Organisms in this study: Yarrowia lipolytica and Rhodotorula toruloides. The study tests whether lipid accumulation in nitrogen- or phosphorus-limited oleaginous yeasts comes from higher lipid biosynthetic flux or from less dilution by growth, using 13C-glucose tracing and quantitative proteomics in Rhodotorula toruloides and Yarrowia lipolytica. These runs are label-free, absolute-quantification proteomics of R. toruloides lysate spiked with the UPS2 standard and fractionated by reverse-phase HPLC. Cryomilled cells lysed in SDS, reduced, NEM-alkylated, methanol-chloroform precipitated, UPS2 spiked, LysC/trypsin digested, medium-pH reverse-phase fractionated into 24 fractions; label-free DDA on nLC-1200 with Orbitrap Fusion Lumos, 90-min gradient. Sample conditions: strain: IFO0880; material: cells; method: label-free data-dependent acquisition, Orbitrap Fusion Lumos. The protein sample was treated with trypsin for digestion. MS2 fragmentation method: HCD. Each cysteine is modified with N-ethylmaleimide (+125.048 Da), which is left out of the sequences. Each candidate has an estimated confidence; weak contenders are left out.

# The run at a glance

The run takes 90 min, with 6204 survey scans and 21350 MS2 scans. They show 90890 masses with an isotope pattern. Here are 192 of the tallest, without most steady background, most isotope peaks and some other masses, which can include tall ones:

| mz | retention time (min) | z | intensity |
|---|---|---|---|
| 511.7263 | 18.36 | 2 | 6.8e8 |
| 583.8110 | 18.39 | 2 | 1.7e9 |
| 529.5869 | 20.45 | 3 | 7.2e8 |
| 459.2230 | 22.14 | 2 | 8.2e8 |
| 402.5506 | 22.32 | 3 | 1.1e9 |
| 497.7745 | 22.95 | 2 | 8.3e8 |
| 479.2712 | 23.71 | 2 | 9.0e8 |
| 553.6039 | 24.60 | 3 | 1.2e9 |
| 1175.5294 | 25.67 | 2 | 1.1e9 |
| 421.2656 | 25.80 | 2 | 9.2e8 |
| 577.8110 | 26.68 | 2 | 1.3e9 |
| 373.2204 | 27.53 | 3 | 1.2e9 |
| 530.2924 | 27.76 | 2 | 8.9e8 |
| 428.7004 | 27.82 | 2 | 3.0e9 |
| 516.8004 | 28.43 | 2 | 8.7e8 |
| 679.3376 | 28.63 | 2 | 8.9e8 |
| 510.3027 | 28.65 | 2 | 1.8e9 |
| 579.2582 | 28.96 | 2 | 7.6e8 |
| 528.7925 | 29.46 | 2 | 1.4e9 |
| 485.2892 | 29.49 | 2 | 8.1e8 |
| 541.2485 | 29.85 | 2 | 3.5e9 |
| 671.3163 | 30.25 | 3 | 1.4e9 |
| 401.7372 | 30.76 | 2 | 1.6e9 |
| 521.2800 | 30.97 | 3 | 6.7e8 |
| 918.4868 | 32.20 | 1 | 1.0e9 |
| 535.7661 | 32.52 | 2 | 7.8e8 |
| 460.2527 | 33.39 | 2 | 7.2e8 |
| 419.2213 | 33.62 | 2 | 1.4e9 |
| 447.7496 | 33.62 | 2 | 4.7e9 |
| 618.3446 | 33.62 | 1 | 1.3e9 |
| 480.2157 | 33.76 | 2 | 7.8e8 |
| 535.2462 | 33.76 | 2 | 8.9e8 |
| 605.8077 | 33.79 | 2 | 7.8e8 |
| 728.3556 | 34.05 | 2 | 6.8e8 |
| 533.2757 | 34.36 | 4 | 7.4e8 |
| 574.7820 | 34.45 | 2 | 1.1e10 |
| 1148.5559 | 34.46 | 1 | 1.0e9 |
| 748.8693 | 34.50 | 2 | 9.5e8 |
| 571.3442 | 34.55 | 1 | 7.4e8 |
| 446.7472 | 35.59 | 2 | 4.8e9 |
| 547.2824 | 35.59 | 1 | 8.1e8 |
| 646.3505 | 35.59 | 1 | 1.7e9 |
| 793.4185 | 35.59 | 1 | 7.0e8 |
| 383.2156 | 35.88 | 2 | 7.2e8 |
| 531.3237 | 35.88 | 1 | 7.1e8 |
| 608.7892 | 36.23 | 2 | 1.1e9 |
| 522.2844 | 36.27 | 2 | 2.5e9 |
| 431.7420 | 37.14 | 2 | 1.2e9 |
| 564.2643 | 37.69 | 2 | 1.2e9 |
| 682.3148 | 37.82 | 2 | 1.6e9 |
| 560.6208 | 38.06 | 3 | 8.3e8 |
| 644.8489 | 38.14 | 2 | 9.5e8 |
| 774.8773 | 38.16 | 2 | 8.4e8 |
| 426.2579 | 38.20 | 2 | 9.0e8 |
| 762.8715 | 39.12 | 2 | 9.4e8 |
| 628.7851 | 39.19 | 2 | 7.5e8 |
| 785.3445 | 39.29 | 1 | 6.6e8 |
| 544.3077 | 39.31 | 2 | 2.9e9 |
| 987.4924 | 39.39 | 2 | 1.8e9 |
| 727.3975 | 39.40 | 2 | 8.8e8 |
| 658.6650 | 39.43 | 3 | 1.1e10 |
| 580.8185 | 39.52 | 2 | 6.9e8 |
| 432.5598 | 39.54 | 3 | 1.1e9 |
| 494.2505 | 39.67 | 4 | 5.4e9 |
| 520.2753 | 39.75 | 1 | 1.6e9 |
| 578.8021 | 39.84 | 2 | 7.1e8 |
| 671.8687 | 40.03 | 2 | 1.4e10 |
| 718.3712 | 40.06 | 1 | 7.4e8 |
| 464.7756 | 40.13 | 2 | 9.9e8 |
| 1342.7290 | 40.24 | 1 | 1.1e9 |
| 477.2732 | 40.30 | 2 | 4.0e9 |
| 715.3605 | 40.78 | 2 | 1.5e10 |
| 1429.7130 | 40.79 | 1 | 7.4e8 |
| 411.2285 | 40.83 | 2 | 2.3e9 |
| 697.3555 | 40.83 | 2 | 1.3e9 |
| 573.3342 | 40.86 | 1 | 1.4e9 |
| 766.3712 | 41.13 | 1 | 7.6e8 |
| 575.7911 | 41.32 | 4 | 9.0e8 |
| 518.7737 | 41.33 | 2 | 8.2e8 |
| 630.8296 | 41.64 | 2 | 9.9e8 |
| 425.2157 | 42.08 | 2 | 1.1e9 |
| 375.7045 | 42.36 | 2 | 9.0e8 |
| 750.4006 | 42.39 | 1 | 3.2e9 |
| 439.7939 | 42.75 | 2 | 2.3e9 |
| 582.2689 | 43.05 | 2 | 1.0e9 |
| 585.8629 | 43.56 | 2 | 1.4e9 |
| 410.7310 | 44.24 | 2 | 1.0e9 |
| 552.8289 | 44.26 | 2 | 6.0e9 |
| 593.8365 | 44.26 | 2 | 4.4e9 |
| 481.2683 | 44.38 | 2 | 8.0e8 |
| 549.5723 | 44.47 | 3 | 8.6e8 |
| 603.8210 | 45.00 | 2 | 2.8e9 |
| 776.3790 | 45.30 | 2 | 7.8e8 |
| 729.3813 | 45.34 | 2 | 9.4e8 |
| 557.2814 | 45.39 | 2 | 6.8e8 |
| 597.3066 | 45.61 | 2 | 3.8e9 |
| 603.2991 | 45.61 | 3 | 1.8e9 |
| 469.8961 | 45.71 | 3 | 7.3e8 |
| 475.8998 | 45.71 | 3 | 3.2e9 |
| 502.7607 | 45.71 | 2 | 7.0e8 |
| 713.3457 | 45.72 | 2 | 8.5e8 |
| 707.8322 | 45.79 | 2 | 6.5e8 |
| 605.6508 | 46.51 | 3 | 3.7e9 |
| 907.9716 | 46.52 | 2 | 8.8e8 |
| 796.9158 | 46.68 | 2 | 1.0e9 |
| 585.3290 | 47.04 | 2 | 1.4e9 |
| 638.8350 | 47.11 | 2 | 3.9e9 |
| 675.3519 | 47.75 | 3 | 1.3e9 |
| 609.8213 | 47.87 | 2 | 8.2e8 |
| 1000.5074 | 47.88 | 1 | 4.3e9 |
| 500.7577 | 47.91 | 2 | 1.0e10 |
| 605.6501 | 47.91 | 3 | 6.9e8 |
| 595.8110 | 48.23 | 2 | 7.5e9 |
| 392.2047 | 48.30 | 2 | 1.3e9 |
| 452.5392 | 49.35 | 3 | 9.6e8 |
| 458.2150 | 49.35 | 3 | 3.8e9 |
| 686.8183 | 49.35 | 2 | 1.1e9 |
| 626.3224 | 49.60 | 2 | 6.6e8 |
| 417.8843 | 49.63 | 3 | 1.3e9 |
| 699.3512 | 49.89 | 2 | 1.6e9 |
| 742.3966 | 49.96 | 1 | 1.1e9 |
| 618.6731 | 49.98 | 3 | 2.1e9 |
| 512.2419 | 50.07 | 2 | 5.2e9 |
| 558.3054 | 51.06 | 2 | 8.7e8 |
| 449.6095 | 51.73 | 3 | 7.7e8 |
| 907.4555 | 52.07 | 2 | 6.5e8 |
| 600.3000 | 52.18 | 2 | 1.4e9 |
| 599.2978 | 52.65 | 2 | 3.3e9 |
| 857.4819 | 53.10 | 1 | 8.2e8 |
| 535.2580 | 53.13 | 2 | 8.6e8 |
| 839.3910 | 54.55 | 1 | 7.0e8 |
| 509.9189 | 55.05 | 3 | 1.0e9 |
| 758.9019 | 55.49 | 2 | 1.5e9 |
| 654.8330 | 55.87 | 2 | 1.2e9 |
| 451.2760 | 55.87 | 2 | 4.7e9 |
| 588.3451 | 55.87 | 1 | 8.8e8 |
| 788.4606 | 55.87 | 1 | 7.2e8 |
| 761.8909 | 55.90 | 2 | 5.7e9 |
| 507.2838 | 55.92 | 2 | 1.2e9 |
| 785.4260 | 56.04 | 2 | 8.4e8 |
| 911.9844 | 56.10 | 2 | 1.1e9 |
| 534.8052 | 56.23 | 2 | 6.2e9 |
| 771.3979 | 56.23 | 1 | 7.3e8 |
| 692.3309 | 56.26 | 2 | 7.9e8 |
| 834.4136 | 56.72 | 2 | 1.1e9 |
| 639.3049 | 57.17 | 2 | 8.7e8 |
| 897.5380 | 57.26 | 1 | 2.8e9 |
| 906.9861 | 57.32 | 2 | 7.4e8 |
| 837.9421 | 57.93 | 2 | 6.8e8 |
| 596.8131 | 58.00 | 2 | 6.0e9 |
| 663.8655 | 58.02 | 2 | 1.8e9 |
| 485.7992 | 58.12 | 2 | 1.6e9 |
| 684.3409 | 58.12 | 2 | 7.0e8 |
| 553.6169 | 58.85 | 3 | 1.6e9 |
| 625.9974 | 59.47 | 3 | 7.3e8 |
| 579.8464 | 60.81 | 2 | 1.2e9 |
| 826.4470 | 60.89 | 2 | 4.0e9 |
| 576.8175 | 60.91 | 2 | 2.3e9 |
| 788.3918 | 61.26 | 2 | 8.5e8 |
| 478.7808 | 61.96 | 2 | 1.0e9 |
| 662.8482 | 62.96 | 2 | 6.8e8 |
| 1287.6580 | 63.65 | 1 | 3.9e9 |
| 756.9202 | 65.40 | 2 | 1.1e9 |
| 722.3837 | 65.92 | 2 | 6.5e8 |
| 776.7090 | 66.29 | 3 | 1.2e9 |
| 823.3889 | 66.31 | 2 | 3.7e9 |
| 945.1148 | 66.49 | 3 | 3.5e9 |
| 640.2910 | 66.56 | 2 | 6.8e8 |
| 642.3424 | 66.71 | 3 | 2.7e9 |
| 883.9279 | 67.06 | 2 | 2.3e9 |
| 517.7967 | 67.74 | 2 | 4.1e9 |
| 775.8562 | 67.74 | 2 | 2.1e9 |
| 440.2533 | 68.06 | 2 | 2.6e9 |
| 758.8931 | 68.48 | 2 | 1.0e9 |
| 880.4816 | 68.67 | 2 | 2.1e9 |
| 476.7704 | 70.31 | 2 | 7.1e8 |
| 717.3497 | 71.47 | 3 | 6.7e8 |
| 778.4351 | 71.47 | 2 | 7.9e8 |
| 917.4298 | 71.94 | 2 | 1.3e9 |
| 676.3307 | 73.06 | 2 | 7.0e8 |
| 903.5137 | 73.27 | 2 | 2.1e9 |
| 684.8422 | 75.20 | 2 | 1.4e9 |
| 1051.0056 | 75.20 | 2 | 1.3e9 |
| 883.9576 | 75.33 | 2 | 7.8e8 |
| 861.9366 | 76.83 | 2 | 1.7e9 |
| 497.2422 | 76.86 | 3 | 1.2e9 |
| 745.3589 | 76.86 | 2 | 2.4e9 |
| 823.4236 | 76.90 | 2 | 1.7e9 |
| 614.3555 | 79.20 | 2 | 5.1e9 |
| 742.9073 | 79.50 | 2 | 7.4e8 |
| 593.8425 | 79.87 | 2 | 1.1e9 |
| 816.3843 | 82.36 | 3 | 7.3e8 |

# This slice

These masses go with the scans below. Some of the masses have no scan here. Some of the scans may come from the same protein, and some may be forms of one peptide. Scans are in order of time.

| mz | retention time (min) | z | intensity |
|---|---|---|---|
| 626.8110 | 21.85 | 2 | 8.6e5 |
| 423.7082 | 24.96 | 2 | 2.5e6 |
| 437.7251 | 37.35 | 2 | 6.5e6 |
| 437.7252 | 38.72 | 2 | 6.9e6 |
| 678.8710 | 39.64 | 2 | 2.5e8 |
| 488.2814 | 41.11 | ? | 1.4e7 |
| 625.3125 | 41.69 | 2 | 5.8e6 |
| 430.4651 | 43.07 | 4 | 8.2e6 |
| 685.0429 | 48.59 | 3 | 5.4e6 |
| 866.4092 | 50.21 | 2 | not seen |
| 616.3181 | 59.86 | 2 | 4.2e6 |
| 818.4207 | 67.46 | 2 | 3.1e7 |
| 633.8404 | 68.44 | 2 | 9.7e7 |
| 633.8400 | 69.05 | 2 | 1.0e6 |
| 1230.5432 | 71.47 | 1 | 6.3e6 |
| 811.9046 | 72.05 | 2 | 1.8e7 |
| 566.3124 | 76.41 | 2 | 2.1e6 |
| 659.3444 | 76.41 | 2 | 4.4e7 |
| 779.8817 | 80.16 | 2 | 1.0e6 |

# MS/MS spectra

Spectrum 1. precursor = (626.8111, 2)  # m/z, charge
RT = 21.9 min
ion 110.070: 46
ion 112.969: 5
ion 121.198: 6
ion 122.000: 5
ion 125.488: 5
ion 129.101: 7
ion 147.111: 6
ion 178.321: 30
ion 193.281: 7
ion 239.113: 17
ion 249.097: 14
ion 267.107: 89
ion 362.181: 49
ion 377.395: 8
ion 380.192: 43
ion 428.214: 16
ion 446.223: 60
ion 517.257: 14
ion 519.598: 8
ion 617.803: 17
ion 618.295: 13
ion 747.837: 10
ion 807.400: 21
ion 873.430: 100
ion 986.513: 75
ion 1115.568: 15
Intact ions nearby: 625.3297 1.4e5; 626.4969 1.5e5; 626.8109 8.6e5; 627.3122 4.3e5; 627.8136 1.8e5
Proposed peptide: HELPTSAAPSDK, near certain, 99%
Fragment annotation: imm(H) 110.070 | y(1)-H2O 129.101 | y(1) 147.111 | a(2) 239.113 | b(2)-H2O 249.097 | b(2) 267.107 | b(3)-H2O 362.181 | b(3) 380.192 | y(4)-H2O 428.214 | y(4) 446.223 | y(5) 517.257 | precursor-H2O^2+ 617.803 | precursor-NH3^2+ 618.295 | b(8) 807.400 | y(9) 873.430 | y(10) 986.513 | y(11) 1115.568

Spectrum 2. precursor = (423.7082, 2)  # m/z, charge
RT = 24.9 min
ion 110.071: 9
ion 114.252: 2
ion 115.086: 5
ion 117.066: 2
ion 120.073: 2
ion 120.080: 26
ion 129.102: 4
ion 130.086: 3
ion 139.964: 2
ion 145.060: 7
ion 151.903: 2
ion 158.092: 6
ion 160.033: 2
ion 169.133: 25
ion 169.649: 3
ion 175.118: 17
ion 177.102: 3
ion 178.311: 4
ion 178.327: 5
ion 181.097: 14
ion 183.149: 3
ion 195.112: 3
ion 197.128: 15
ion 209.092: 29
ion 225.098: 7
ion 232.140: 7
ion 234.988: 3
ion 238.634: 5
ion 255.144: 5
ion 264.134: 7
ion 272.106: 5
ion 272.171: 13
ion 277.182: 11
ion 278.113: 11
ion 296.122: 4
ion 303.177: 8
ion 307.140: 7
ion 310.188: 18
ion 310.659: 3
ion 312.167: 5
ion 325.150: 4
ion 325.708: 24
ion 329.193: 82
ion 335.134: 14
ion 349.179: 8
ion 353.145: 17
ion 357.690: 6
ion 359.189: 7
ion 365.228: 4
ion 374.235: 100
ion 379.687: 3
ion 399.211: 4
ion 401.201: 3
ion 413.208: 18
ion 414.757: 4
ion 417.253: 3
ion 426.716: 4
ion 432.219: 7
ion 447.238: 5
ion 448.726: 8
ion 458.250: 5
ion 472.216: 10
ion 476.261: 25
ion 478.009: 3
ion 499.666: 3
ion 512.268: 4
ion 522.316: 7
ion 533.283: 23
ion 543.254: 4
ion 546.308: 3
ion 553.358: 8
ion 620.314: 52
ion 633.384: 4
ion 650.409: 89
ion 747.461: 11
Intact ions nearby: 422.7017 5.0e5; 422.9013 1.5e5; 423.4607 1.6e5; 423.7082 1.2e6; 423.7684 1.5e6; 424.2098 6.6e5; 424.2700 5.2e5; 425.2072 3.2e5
Proposed peptide: EPSGFGPR, near certain, 99%
Fragment annotation: imm(F) 120.080 | y(1)-NH3 158.092 | y(1) 175.118 | b(2)-H2O 209.092 | y(4)^2+ 238.634 | y(2)-NH3 255.144 | y(2) 272.171 | b(3)-H2O 296.122 | y(6)^2+ 310.659 | y(3)-NH3 312.167 | y(3) 329.193 | b(4)-H2O 353.145 | y(7)^2+ 359.189 | y(4)-H2O 458.250 | y(4) 476.261 | y(5) 533.283 | internal PSGFGP 543.254 | y(6) 620.314

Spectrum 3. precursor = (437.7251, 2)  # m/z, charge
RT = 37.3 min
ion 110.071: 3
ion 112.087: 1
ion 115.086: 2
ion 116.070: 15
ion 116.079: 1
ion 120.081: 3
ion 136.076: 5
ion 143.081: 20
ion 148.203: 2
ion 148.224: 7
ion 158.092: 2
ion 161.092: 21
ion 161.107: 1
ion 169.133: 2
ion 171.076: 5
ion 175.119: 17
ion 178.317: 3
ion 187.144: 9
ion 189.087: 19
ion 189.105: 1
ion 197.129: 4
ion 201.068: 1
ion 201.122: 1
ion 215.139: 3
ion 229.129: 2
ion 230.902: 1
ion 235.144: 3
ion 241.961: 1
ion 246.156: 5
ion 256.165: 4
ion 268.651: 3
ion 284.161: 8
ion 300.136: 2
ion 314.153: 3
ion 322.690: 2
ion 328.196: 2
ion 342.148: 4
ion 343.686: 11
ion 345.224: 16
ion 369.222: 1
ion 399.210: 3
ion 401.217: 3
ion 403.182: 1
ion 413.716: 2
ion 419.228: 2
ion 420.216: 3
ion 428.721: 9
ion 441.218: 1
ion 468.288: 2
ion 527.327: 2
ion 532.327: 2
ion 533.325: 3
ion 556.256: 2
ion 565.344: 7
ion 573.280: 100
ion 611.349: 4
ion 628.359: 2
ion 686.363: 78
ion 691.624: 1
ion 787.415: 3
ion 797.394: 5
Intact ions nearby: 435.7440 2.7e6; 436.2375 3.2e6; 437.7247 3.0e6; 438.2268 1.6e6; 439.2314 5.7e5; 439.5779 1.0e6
Proposed peptide: STICVAR, near certain, 99%
Fragment annotation: imm(R-NH3) 112.087 | y(1)-NH3 158.092 | a(2) 161.092 | b(2)-H2O 171.076 | y(1) 175.119 | internal TI-CO 187.144 | b(2) 189.087 | internal TI-H2O 197.129 | internal TI 215.139 | y(2)-NH3 229.129 | y(2) 246.156 | b(3)-H2O 284.161 | internal IC-CO 314.153 | y(3)-NH3 328.196 | internal IC 342.148 | y(5)^2+ 343.686 | y(3) 345.224 | precursor-H2O^2+ 428.721 | internal ICV 441.218 | y(4)-NH3 556.256 | y(4) 573.280 | y(5) 686.363 | y(6) 787.415

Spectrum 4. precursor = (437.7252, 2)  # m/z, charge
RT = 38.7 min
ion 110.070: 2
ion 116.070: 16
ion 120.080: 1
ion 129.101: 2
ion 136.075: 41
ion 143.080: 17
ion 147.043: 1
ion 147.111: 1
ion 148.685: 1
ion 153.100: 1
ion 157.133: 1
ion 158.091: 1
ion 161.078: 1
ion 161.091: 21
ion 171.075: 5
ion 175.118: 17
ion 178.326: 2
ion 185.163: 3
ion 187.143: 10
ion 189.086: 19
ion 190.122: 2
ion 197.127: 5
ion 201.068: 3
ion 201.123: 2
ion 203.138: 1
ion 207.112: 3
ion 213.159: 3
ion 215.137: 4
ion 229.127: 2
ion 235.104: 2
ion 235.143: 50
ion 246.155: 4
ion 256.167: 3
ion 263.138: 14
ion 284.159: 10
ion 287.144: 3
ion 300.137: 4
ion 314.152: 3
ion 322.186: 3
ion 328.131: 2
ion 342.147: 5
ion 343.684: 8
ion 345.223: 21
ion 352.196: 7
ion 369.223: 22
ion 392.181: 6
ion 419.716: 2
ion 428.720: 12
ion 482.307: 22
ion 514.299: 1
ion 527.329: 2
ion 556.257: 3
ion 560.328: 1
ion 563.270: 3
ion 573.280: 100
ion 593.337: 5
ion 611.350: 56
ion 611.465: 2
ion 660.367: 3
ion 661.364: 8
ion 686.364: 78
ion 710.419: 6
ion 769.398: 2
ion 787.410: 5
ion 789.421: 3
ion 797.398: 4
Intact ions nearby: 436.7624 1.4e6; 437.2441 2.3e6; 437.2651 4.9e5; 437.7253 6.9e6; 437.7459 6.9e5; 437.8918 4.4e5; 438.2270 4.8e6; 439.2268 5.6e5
The same precursor as scan 3. Shared peaks include that scan's b(2), y(1), y(2), y(3), y(4), y(5), y(5)^2+ and y(6).
Proposed peptide: STICVAR, near certain, 99%
Fragment annotation: y(1)-NH3 158.091 | a(2) 161.091 | b(2)-H2O 171.075 | y(1) 175.118 | internal TI-CO 187.143 | b(2) 189.086 | internal TI-H2O 197.127 | internal TI 215.137 | y(2)-NH3 229.127 | y(2) 246.155 | b(3)-H2O 284.159 | y(4)^2+ 287.144 | internal CV-CO 300.137 | internal IC-CO 314.152 | internal CV 328.131 | internal IC 342.147 | y(5)^2+ 343.684 | y(3) 345.223 | precursor-H2O^2+ 428.720 | y(4)-NH3 556.257 | y(4) 573.280 | y(5) 686.364 | y(6)-H2O 769.398 | y(6) 787.410

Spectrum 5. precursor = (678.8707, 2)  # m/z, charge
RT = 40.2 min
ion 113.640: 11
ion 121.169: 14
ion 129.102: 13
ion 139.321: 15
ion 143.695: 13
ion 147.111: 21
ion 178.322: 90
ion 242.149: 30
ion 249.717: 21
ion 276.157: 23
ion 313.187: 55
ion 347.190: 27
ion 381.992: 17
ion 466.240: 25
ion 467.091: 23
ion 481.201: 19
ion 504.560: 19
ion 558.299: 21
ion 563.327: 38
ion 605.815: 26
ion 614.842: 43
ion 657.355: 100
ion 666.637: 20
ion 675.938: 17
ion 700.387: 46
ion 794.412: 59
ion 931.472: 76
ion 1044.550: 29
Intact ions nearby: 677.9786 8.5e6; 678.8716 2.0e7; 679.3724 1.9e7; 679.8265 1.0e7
Proposed peptide: no confident match

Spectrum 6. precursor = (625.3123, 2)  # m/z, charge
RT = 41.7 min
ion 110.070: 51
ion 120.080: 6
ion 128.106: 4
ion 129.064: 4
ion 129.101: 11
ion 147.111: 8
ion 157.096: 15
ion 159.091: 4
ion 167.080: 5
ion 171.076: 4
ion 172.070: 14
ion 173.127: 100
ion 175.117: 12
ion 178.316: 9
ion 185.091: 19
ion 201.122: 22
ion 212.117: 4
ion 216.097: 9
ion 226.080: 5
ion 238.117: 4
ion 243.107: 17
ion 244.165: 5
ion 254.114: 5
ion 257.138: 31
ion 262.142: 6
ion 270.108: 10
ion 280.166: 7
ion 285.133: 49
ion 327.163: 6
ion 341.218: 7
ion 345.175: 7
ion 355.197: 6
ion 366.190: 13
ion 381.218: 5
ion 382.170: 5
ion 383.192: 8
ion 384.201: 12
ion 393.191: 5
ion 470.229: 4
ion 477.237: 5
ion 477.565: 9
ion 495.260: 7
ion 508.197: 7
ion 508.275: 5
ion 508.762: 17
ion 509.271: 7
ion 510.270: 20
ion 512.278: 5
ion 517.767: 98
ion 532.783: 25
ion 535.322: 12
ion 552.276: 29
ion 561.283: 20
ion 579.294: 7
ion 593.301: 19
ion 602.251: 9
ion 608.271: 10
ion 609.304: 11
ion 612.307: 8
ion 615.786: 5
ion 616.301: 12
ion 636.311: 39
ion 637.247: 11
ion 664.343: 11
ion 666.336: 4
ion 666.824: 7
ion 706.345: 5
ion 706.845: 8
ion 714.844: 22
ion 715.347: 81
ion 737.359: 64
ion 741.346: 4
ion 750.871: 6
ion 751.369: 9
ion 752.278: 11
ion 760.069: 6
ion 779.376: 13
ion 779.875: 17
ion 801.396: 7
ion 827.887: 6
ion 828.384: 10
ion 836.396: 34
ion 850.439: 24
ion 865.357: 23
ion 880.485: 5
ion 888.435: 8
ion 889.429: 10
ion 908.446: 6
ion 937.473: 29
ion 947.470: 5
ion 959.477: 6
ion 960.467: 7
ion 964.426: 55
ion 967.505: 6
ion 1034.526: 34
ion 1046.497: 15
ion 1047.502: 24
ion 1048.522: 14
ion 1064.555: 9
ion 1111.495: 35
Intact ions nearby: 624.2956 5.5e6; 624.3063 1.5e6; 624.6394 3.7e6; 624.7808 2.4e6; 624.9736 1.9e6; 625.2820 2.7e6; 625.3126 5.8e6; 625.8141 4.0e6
Proposed peptide: GASPSLTGSVSMR, near certain, 99%
Fragment annotation: b(2) 129.064 | y(1) 175.117 | b(3) 216.097 | internal TGSV 345.175 | b(5)-H2O 382.170 | y(3) 393.191 | b(6)-H2O 495.260 | y(10)-H2O^2+ 508.762 | y(10)^2+ 517.767 | y(11)-H2O^2+ 552.276 | y(11)^2+ 561.283 | y(5) 579.294 | precursor-H2O^2+ 616.301 | y(6) 636.311 | y(7) 737.359 | y(8) 850.439 | y(9) 937.473 | y(10) 1034.526

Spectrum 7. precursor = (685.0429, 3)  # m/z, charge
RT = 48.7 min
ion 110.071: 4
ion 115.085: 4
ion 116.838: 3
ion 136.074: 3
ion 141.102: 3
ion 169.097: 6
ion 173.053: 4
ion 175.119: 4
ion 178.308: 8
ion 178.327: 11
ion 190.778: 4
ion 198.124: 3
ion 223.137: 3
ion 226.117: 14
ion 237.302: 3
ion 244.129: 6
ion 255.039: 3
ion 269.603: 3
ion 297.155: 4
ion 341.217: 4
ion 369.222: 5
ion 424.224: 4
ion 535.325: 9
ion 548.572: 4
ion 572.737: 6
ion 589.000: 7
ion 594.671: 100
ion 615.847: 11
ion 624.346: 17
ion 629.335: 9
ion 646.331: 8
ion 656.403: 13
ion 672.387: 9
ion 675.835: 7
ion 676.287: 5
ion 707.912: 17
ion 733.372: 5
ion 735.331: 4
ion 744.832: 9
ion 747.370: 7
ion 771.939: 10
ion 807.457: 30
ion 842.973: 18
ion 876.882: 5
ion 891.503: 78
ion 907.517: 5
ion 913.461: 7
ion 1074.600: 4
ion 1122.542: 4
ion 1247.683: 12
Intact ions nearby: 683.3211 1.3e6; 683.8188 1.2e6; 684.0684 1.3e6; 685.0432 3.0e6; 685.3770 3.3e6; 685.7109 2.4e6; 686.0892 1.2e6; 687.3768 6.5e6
Proposed peptide: N(deam)GVPAAQALAQRPTAAPPPPK, very likely, 90%
Fragment annotation: b(2) 173.053 | a(3) 244.129 | y(3) 341.217 | y(5) 535.325 | y(18)^3+ 594.671 | y(12)^2+ 615.847 | b(13)-H2O^2+ 629.335 | y(13)^2+ 672.387 | y(14)^2+ 707.912 | y(15)^2+ 771.939 | y(16)^2+ 807.457 | y(17)^2+ 842.973 | y(18)^2+ 891.503

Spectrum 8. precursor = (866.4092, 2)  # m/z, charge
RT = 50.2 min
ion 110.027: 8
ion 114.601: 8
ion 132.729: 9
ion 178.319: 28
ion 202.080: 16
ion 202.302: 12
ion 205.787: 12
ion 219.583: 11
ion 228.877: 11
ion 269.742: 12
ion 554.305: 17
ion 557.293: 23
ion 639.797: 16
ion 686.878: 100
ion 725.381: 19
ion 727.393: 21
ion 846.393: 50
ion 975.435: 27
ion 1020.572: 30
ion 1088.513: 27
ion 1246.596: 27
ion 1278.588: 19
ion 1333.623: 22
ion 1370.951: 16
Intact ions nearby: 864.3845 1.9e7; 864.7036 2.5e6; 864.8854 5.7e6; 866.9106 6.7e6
Proposed peptide: VGNQSSALEPNMTMPR, very likely, 90%
Fragment annotation: y(7) 846.393 | y(8) 975.435 | y(9) 1088.513 | y(11) 1246.596 | y(12) 1333.623

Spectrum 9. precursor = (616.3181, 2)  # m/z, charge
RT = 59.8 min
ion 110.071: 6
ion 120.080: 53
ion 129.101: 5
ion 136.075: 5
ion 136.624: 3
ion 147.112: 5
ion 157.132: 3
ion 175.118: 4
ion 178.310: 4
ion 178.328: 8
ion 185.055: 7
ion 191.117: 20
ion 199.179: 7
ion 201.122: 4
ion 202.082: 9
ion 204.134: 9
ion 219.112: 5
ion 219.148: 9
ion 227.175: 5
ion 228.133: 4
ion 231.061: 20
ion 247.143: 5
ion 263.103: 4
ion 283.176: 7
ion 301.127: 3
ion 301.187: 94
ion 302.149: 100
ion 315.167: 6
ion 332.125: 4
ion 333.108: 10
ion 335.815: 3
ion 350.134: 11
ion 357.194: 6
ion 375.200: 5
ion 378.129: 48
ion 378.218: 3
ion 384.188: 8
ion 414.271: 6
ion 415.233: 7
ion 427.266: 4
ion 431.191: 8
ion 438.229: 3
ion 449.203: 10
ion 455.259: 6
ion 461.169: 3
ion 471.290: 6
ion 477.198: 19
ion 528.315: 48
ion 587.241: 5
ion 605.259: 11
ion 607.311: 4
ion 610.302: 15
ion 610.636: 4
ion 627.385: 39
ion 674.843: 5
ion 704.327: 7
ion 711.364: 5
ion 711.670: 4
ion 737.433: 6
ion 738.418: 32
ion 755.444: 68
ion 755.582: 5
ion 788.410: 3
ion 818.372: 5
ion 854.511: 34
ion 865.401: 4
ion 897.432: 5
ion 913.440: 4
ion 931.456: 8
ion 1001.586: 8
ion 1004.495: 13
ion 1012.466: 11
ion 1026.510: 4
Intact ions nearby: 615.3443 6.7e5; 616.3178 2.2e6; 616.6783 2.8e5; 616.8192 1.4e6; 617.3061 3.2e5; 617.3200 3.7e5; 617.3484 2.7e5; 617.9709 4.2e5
Proposed peptide: N(deam)DFVQVGGLPGK, near certain, 99%
Fragment annotation: imm(F) 120.080 | y(1)-H2O 129.101 | y(1) 147.112 | y(2) 204.134 | internal FV-CO 219.148 | internal VQ 228.133 | b(2) 231.061 | internal FV 247.143 | internal DF 263.103 | y(3)-H2O 283.176 | y(3) 301.187 | a(3) 350.134 | internal FVQ 375.200 | b(3) 378.129 | y(8)^2+ 378.218 | y(4) 414.271 | a(4) 449.203 | y(5) 471.290 | b(4) 477.198 | y(6) 528.315 | b(5)-H2O 587.241 | b(5) 605.259 | precursor-H2O^2+ 607.311 | y(7) 627.385 | b(6) 704.327 | y(8)-NH3 738.418 | y(8) 755.444 | b(8) 818.372 | y(9) 854.511 | b(9)-H2O 913.440 | b(9) 931.456 | y(10) 1001.586

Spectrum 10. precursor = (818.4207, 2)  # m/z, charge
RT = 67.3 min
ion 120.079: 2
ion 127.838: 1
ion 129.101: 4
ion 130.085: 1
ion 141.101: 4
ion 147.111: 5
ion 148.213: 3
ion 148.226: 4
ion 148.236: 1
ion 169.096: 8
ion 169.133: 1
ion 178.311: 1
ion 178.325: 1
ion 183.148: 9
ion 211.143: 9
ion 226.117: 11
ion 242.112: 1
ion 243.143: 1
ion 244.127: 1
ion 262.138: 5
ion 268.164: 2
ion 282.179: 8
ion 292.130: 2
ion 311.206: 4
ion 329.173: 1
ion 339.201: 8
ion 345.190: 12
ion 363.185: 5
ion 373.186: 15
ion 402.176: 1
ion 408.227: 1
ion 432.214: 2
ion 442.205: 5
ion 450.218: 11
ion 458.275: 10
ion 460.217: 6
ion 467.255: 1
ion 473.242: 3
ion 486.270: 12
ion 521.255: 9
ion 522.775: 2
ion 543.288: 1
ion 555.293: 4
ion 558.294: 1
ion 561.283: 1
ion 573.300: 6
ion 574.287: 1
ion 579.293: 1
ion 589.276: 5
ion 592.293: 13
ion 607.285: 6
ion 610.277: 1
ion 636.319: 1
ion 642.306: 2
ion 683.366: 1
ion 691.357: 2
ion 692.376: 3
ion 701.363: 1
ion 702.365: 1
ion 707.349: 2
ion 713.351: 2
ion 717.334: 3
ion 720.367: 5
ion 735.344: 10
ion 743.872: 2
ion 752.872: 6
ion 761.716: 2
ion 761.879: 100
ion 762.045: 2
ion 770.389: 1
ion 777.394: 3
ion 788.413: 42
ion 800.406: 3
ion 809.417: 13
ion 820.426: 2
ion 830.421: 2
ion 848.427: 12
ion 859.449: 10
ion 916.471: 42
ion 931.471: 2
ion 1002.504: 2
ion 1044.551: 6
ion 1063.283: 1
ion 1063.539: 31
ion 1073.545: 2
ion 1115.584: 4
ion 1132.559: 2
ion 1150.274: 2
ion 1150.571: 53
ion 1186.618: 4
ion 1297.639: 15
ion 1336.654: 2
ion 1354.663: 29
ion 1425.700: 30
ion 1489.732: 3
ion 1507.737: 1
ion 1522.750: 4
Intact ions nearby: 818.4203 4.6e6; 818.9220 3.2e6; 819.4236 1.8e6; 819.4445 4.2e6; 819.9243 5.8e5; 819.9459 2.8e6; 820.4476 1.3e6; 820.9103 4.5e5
Proposed peptide: IPAGFSFGAPVAASTDK, near certain, 99%
Fragment annotation: imm(F) 120.079 | y(1)-H2O 129.101 | y(1)-NH3 130.085 | internal PA-CO 141.101 | y(1) 147.111 | internal PA 169.096 | a(2) 183.148 | b(2) 211.143 | internal PAG 226.117 | y(2)-H2O 244.127 | y(2) 262.138 | internal APV 268.164 | b(3) 282.179 | internal GFS 292.130 | a(4) 311.206 | b(4) 339.201 | y(3) 363.185 | internal PAGF 373.186 | y(4) 450.218 | a(5) 458.275 | internal PAGFS 460.217 | b(5) 486.270 | y(5) 521.255 | b(6)-H2O 555.293 | b(6) 573.300 | y(6)-H2O 574.287 | y(6) 592.293 | internal PAGFSF 607.285 | y(7) 691.357 | a(7) 692.376 | b(7)-H2O 702.365 | y(15)^2+ 713.351 | b(7) 720.367 | y(16)-H2O^2+ 752.872 | y(16)^2+ 761.879 | b(8) 777.394 | y(8) 788.413 | precursor-H2O^2+ 809.417 | b(9)-H2O 830.421 | b(9) 848.427 | y(9) 859.449 | y(10) 916.471 | b(11) 1044.551 | y(11) 1063.539 | b(12) 1115.584 | y(12)-H2O 1132.559 | y(12) 1150.571 | b(13) 1186.618 | y(13) 1297.639 | y(14)-H2O 1336.654 | y(14) 1354.663 | y(15) 1425.700 | b(16) 1489.732 | y(16) 1522.750

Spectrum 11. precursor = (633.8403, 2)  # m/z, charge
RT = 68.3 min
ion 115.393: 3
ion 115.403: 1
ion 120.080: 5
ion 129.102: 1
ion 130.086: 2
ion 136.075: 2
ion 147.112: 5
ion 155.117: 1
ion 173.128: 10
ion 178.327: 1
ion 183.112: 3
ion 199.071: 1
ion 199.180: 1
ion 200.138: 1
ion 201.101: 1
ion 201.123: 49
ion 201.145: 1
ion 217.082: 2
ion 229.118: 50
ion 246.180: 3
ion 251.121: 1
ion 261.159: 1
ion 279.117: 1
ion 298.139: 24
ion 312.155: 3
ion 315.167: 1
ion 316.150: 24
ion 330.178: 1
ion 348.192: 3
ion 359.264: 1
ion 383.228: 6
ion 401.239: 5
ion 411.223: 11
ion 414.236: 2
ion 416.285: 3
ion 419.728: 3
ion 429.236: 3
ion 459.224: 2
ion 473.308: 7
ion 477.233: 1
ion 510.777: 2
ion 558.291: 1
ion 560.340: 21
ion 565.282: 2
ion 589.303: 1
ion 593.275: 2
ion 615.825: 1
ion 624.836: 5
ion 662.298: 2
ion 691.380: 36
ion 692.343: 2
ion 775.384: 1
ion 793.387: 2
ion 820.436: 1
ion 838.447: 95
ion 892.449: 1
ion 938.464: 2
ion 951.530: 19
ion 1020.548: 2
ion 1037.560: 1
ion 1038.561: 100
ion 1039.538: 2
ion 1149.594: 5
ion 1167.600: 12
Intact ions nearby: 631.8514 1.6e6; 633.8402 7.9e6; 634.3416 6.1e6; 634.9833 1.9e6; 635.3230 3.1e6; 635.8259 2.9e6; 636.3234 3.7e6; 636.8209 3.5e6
Proposed peptide: VESIFMSGGLVK, near certain, 99%
Fragment annotation: imm(F) 120.080 | y(1)-H2O 129.102 | y(1)-NH3 130.086 | y(1) 147.112 | internal ES-H2O 199.071 | a(2) 201.123 | internal ES 217.082 | b(2) 229.118 | y(2) 246.180 | internal FM-CO 251.121 | internal IF 261.159 | internal FM 279.117 | b(3)-H2O 298.139 | internal SGGL 315.167 | b(3) 316.150 | internal SIF-H2O 330.178 | internal SIF 348.192 | y(3) 359.264 | a(4) 401.239 | b(4)-H2O 411.223 | y(4) 416.285 | y(8)^2+ 419.728 | b(4) 429.236 | y(5) 473.308 | internal ESIF 477.233 | y(10)-H2O^2+ 510.777 | b(5)-H2O 558.291 | y(6) 560.340 | precursor-H2O^2+ 624.836 | y(7) 691.380 | y(8)-H2O 820.436 | y(8) 838.447 | y(9) 951.530 | y(10)-H2O 1020.548 | y(10) 1038.561 | y(11)-H2O 1149.594 | y(11) 1167.600

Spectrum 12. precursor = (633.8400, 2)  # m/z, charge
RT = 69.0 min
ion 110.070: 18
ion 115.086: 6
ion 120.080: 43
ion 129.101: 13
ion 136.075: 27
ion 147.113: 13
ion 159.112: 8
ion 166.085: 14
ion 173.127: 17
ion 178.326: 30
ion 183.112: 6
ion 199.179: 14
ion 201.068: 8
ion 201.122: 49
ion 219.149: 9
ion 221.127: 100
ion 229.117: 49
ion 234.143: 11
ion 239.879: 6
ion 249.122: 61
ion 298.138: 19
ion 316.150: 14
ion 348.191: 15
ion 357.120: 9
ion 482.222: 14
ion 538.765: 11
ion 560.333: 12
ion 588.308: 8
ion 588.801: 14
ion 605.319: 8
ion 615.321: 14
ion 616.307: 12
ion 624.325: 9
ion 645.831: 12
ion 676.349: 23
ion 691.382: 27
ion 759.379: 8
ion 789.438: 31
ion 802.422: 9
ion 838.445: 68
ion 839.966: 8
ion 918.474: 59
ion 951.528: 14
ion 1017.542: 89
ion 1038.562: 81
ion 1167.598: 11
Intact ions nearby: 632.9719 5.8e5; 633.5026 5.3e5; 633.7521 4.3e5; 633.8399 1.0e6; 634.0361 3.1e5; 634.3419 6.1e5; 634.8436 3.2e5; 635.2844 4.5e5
Same precursor as scan 11. Recurring here: scan 11's b(3), y(1), y(6), y(7), y(8), y(9), y(10) and y(11).
Proposed peptide: VESIFMSGGLVK, near certain, 99%
Fragment annotation: imm(F) 120.080 | y(1)-H2O 129.101 | y(1) 147.113 | a(2) 201.122 | b(2) 229.117 | b(3)-H2O 298.138 | b(3) 316.150 | internal SIF 348.191 | y(6) 560.333 | y(7) 691.382 | y(8) 838.445 | y(9) 951.528 | y(10) 1038.562 | y(11) 1167.598

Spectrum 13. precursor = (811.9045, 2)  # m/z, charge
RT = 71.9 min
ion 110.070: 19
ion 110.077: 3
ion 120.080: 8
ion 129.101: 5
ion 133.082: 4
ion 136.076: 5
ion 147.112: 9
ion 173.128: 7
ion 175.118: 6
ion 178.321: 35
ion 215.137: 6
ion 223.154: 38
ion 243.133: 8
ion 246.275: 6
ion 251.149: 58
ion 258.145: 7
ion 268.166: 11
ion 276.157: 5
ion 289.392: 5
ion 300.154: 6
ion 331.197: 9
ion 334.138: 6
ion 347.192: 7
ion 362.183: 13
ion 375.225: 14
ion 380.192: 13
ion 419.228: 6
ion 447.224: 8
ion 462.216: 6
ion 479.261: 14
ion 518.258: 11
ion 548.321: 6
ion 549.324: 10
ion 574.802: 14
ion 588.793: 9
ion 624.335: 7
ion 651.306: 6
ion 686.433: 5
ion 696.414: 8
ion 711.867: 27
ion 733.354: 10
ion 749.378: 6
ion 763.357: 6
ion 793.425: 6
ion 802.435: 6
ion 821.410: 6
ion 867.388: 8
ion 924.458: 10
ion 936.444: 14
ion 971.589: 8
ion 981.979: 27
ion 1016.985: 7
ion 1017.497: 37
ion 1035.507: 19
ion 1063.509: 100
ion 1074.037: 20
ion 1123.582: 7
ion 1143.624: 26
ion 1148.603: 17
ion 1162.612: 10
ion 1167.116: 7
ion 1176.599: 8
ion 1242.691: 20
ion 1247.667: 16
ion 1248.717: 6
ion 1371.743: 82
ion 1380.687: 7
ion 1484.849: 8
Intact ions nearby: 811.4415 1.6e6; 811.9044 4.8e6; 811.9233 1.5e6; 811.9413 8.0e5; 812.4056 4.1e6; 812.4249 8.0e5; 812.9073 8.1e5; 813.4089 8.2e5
Proposed peptide: LEGFLPVEGDEVYR, likely, 65%
Fragment annotation: imm(F) 120.080 | imm(Y) 136.076 | y(1) 175.118 | a(2) 215.137 | b(2) 243.133 | b(3) 300.154 | a(4) 419.228 | b(4) 447.224 | y(10)^2+ 588.793 | y(7) 867.388 | y(9) 1063.509 | y(10) 1176.599 | y(12) 1380.687

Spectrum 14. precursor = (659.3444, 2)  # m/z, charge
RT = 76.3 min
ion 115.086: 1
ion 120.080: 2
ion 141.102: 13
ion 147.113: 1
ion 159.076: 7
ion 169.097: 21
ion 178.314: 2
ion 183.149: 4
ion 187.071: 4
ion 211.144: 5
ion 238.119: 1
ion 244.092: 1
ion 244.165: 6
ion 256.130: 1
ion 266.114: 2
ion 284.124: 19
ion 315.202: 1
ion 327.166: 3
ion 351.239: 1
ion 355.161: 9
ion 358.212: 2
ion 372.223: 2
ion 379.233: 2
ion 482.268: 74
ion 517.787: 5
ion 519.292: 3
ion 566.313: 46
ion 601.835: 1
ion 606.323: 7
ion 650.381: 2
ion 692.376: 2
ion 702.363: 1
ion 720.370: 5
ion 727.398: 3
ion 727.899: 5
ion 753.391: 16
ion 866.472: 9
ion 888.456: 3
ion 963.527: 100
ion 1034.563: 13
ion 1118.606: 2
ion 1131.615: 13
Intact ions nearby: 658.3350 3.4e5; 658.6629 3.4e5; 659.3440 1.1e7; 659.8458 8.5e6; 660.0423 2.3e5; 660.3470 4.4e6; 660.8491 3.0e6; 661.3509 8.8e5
Proposed peptide: DAPAPLFSFGAPK, near certain, 99%
Fragment annotation: imm(F) 120.080 | internal AP-CO 141.102 | y(1) 147.113 | a(2) 159.076 | internal AP 169.097 | internal PL-CO 183.149 | b(2) 187.071 | internal PL 211.144 | y(2) 244.165 | a(3) 256.130 | b(3)-H2O 266.114 | b(3) 284.124 | y(3) 315.202 | a(4) 327.166 | b(4) 355.161 | internal PLF 358.212 | y(4) 372.223 | internal PAPL 379.233 | y(9)^2+ 482.268 | y(10)^2+ 517.787 | y(5) 519.292 | y(11)^2+ 566.313 | y(12)^2+ 601.835 | y(6) 606.323 | y(7) 753.391 | y(8) 866.472 | y(9) 963.527 | y(10) 1034.563 | y(11) 1131.615

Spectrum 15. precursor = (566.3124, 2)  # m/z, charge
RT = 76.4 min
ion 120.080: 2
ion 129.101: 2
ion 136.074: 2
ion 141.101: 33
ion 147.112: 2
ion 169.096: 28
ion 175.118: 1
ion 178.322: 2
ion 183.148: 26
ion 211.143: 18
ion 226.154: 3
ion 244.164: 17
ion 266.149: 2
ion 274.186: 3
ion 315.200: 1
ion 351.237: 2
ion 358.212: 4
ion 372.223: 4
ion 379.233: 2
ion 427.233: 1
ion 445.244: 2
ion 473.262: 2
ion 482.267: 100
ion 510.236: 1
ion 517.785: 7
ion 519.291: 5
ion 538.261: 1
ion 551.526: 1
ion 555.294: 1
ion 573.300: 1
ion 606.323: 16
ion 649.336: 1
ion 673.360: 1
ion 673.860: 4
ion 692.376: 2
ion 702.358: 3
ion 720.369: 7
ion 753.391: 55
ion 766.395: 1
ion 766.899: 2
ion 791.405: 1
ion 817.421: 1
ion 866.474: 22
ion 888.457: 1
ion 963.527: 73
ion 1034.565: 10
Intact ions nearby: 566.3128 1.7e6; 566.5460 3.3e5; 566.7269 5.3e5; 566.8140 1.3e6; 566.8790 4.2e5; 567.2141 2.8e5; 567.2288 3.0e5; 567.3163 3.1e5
Compared with scan 14, the neutral mass is about 186.06 Da lighter. The two peak together, so the shorter may have broken off the longer in the ion source. Recurring here: scan 14's y(5), y(6), y(7), y(8), y(9), y(9)^2+, y(10) and y(10)^2+. Moved by the same mass: scan 14's b(4) to 169.096 (b(2) here).
Proposed peptide: PAPLFSFGAPK, near certain, 99%
Fragment annotation: imm(F) 120.080 | y(1)-H2O 129.101 | a(2) 141.101 | y(1) 147.112 | b(2) 169.096 | internal PL-CO 183.148 | internal PL 211.143 | y(2)-H2O 226.154 | y(2) 244.164 | b(3) 266.149 | y(3) 315.200 | a(4) 351.237 | internal PLF 358.212 | y(4) 372.223 | b(4) 379.233 | internal PLFS 445.244 | y(9)-H2O^2+ 473.262 | y(9)^2+ 482.267 | y(10)^2+ 517.785 | y(5) 519.291 | y(6) 606.323 | internal PLFSFG 649.336 | y(7) 753.391 | b(8) 817.421 | y(8) 866.474 | b(9) 888.457 | y(9) 963.527 | y(10) 1034.565

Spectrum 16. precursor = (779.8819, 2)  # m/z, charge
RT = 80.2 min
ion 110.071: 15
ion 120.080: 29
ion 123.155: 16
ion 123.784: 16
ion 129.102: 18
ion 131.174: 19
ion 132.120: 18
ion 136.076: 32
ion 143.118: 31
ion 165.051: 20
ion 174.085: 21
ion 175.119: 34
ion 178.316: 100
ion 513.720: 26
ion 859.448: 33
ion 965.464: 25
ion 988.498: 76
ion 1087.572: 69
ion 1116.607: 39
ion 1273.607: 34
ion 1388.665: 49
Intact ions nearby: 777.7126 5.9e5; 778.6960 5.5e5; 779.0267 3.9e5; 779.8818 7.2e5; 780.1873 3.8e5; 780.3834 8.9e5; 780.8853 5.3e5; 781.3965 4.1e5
Proposed peptide: AVDGEVEDLVDELR, very likely, 90%
Fragment annotation: a(2) 143.118 | y(1) 175.119 | y(7) 859.448 | y(8) 988.498 | y(9) 1087.572 | y(11) 1273.607 | y(12) 1388.665

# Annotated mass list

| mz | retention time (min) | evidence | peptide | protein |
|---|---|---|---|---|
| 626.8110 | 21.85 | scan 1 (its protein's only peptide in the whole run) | HELPTSAAPSDK | Structure-specific endonuclease subunit SLX4 (A0A2T0A833) (rests on one peptide) |
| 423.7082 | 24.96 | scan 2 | EPSGFGPR | Galactosyltransferase-domain containing protein (A0A0K3CAG9) |
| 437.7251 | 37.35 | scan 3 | STICVAR | Inositol hexakisphosphate and diphosphoinositol-pentakisphosphate kinase (A0A2T0A0H9) |
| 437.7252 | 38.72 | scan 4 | STICVAR | Inositol hexakisphosphate and diphosphoinositol-pentakisphosphate kinase (A0A2T0A0H9) |
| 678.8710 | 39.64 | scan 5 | not assigned | - |
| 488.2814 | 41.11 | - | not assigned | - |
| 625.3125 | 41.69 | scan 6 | GASPSLTGSVSMR | Uncharacterized protein (A0A0K3CDJ5) |
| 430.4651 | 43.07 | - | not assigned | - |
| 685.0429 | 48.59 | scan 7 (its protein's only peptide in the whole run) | N(deam)GVPAAQALAQRPTAAPPPPK | BY PROTMAP: gi|472586391|gb|EMS23919.1| bud emergence protein 1 [Rhodosporidium toruloides NP11] gi|647397521|emb|CDR40593.1| RHTO0S05e05248g1_1 [Rhodosporidium toruloides] (A0A0K3CCR1) (rests on one peptide) |
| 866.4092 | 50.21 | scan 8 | VGNQSSALEPNMTMPR | Inositol hexakisphosphate and diphosphoinositol-pentakisphosphate kinase (A0A2T0A0H9) |
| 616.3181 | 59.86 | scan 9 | N(deam)DFVQVGGLPGK | RHTO0S08e07008g1_1 (A0A061B7J6) |
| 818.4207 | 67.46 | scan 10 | IPAGFSFGAPVAASTDK | Uncharacterized protein (A0A0K3CDJ5) |
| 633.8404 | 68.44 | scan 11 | VESIFMSGGLVK | RHTO0S08e07008g1_1 (A0A061B7J6) |
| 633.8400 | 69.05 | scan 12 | VESIFMSGGLVK | RHTO0S08e07008g1_1 (A0A061B7J6) |
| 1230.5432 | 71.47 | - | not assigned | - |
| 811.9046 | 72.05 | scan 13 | LEGFLPVEGDEVYR (uncertain) | Inositol hexakisphosphate and diphosphoinositol-pentakisphosphate kinase (A0A2T0A0H9), if the peptide is right |
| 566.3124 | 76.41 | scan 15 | PAPLFSFGAPK | Uncharacterized protein (A0A0K3CDJ5) |
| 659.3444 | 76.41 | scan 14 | DAPAPLFSFGAPK | Uncharacterized protein (A0A0K3CDJ5) |
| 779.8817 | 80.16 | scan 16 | AVDGEVEDLVDELR | Galactosyltransferase-domain containing protein (A0A0K3CAG9) |

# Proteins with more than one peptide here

- Scans 2 and 16: 2 peptides of Galactosyltransferase-domain containing protein (FGENESH: predicted gene_2.672, A0A0K3CAG9). These scans cover residues 521-528 and 1052-1065 of its 1090 residues.
- Scans 3, 4 and 8: 2 peptides of Inositol hexakisphosphate and diphosphoinositol-pentakisphosphate kinase (AAT19DRAFT_10341, A0A2T0A0H9). These scans cover residues 211-226 and 371-377 of its 952 residues. Scan 13 may belong here too.
- Scans 6, 10, 14 and 15: 4 peptides of Uncharacterized protein (FGENESH: predicted gene_5.73, A0A0K3CDJ5). These scans cover residues 337-349, 798-814 and 1038-1050 of its 1440 residues.
- Scans 9, 11 and 12: 2 peptides of RHTO0S08e07008g1_1 (RHTO0S_08e07008g, A0A061B7J6). These scans cover residues 232-243 and 471-482 of its 600 residues.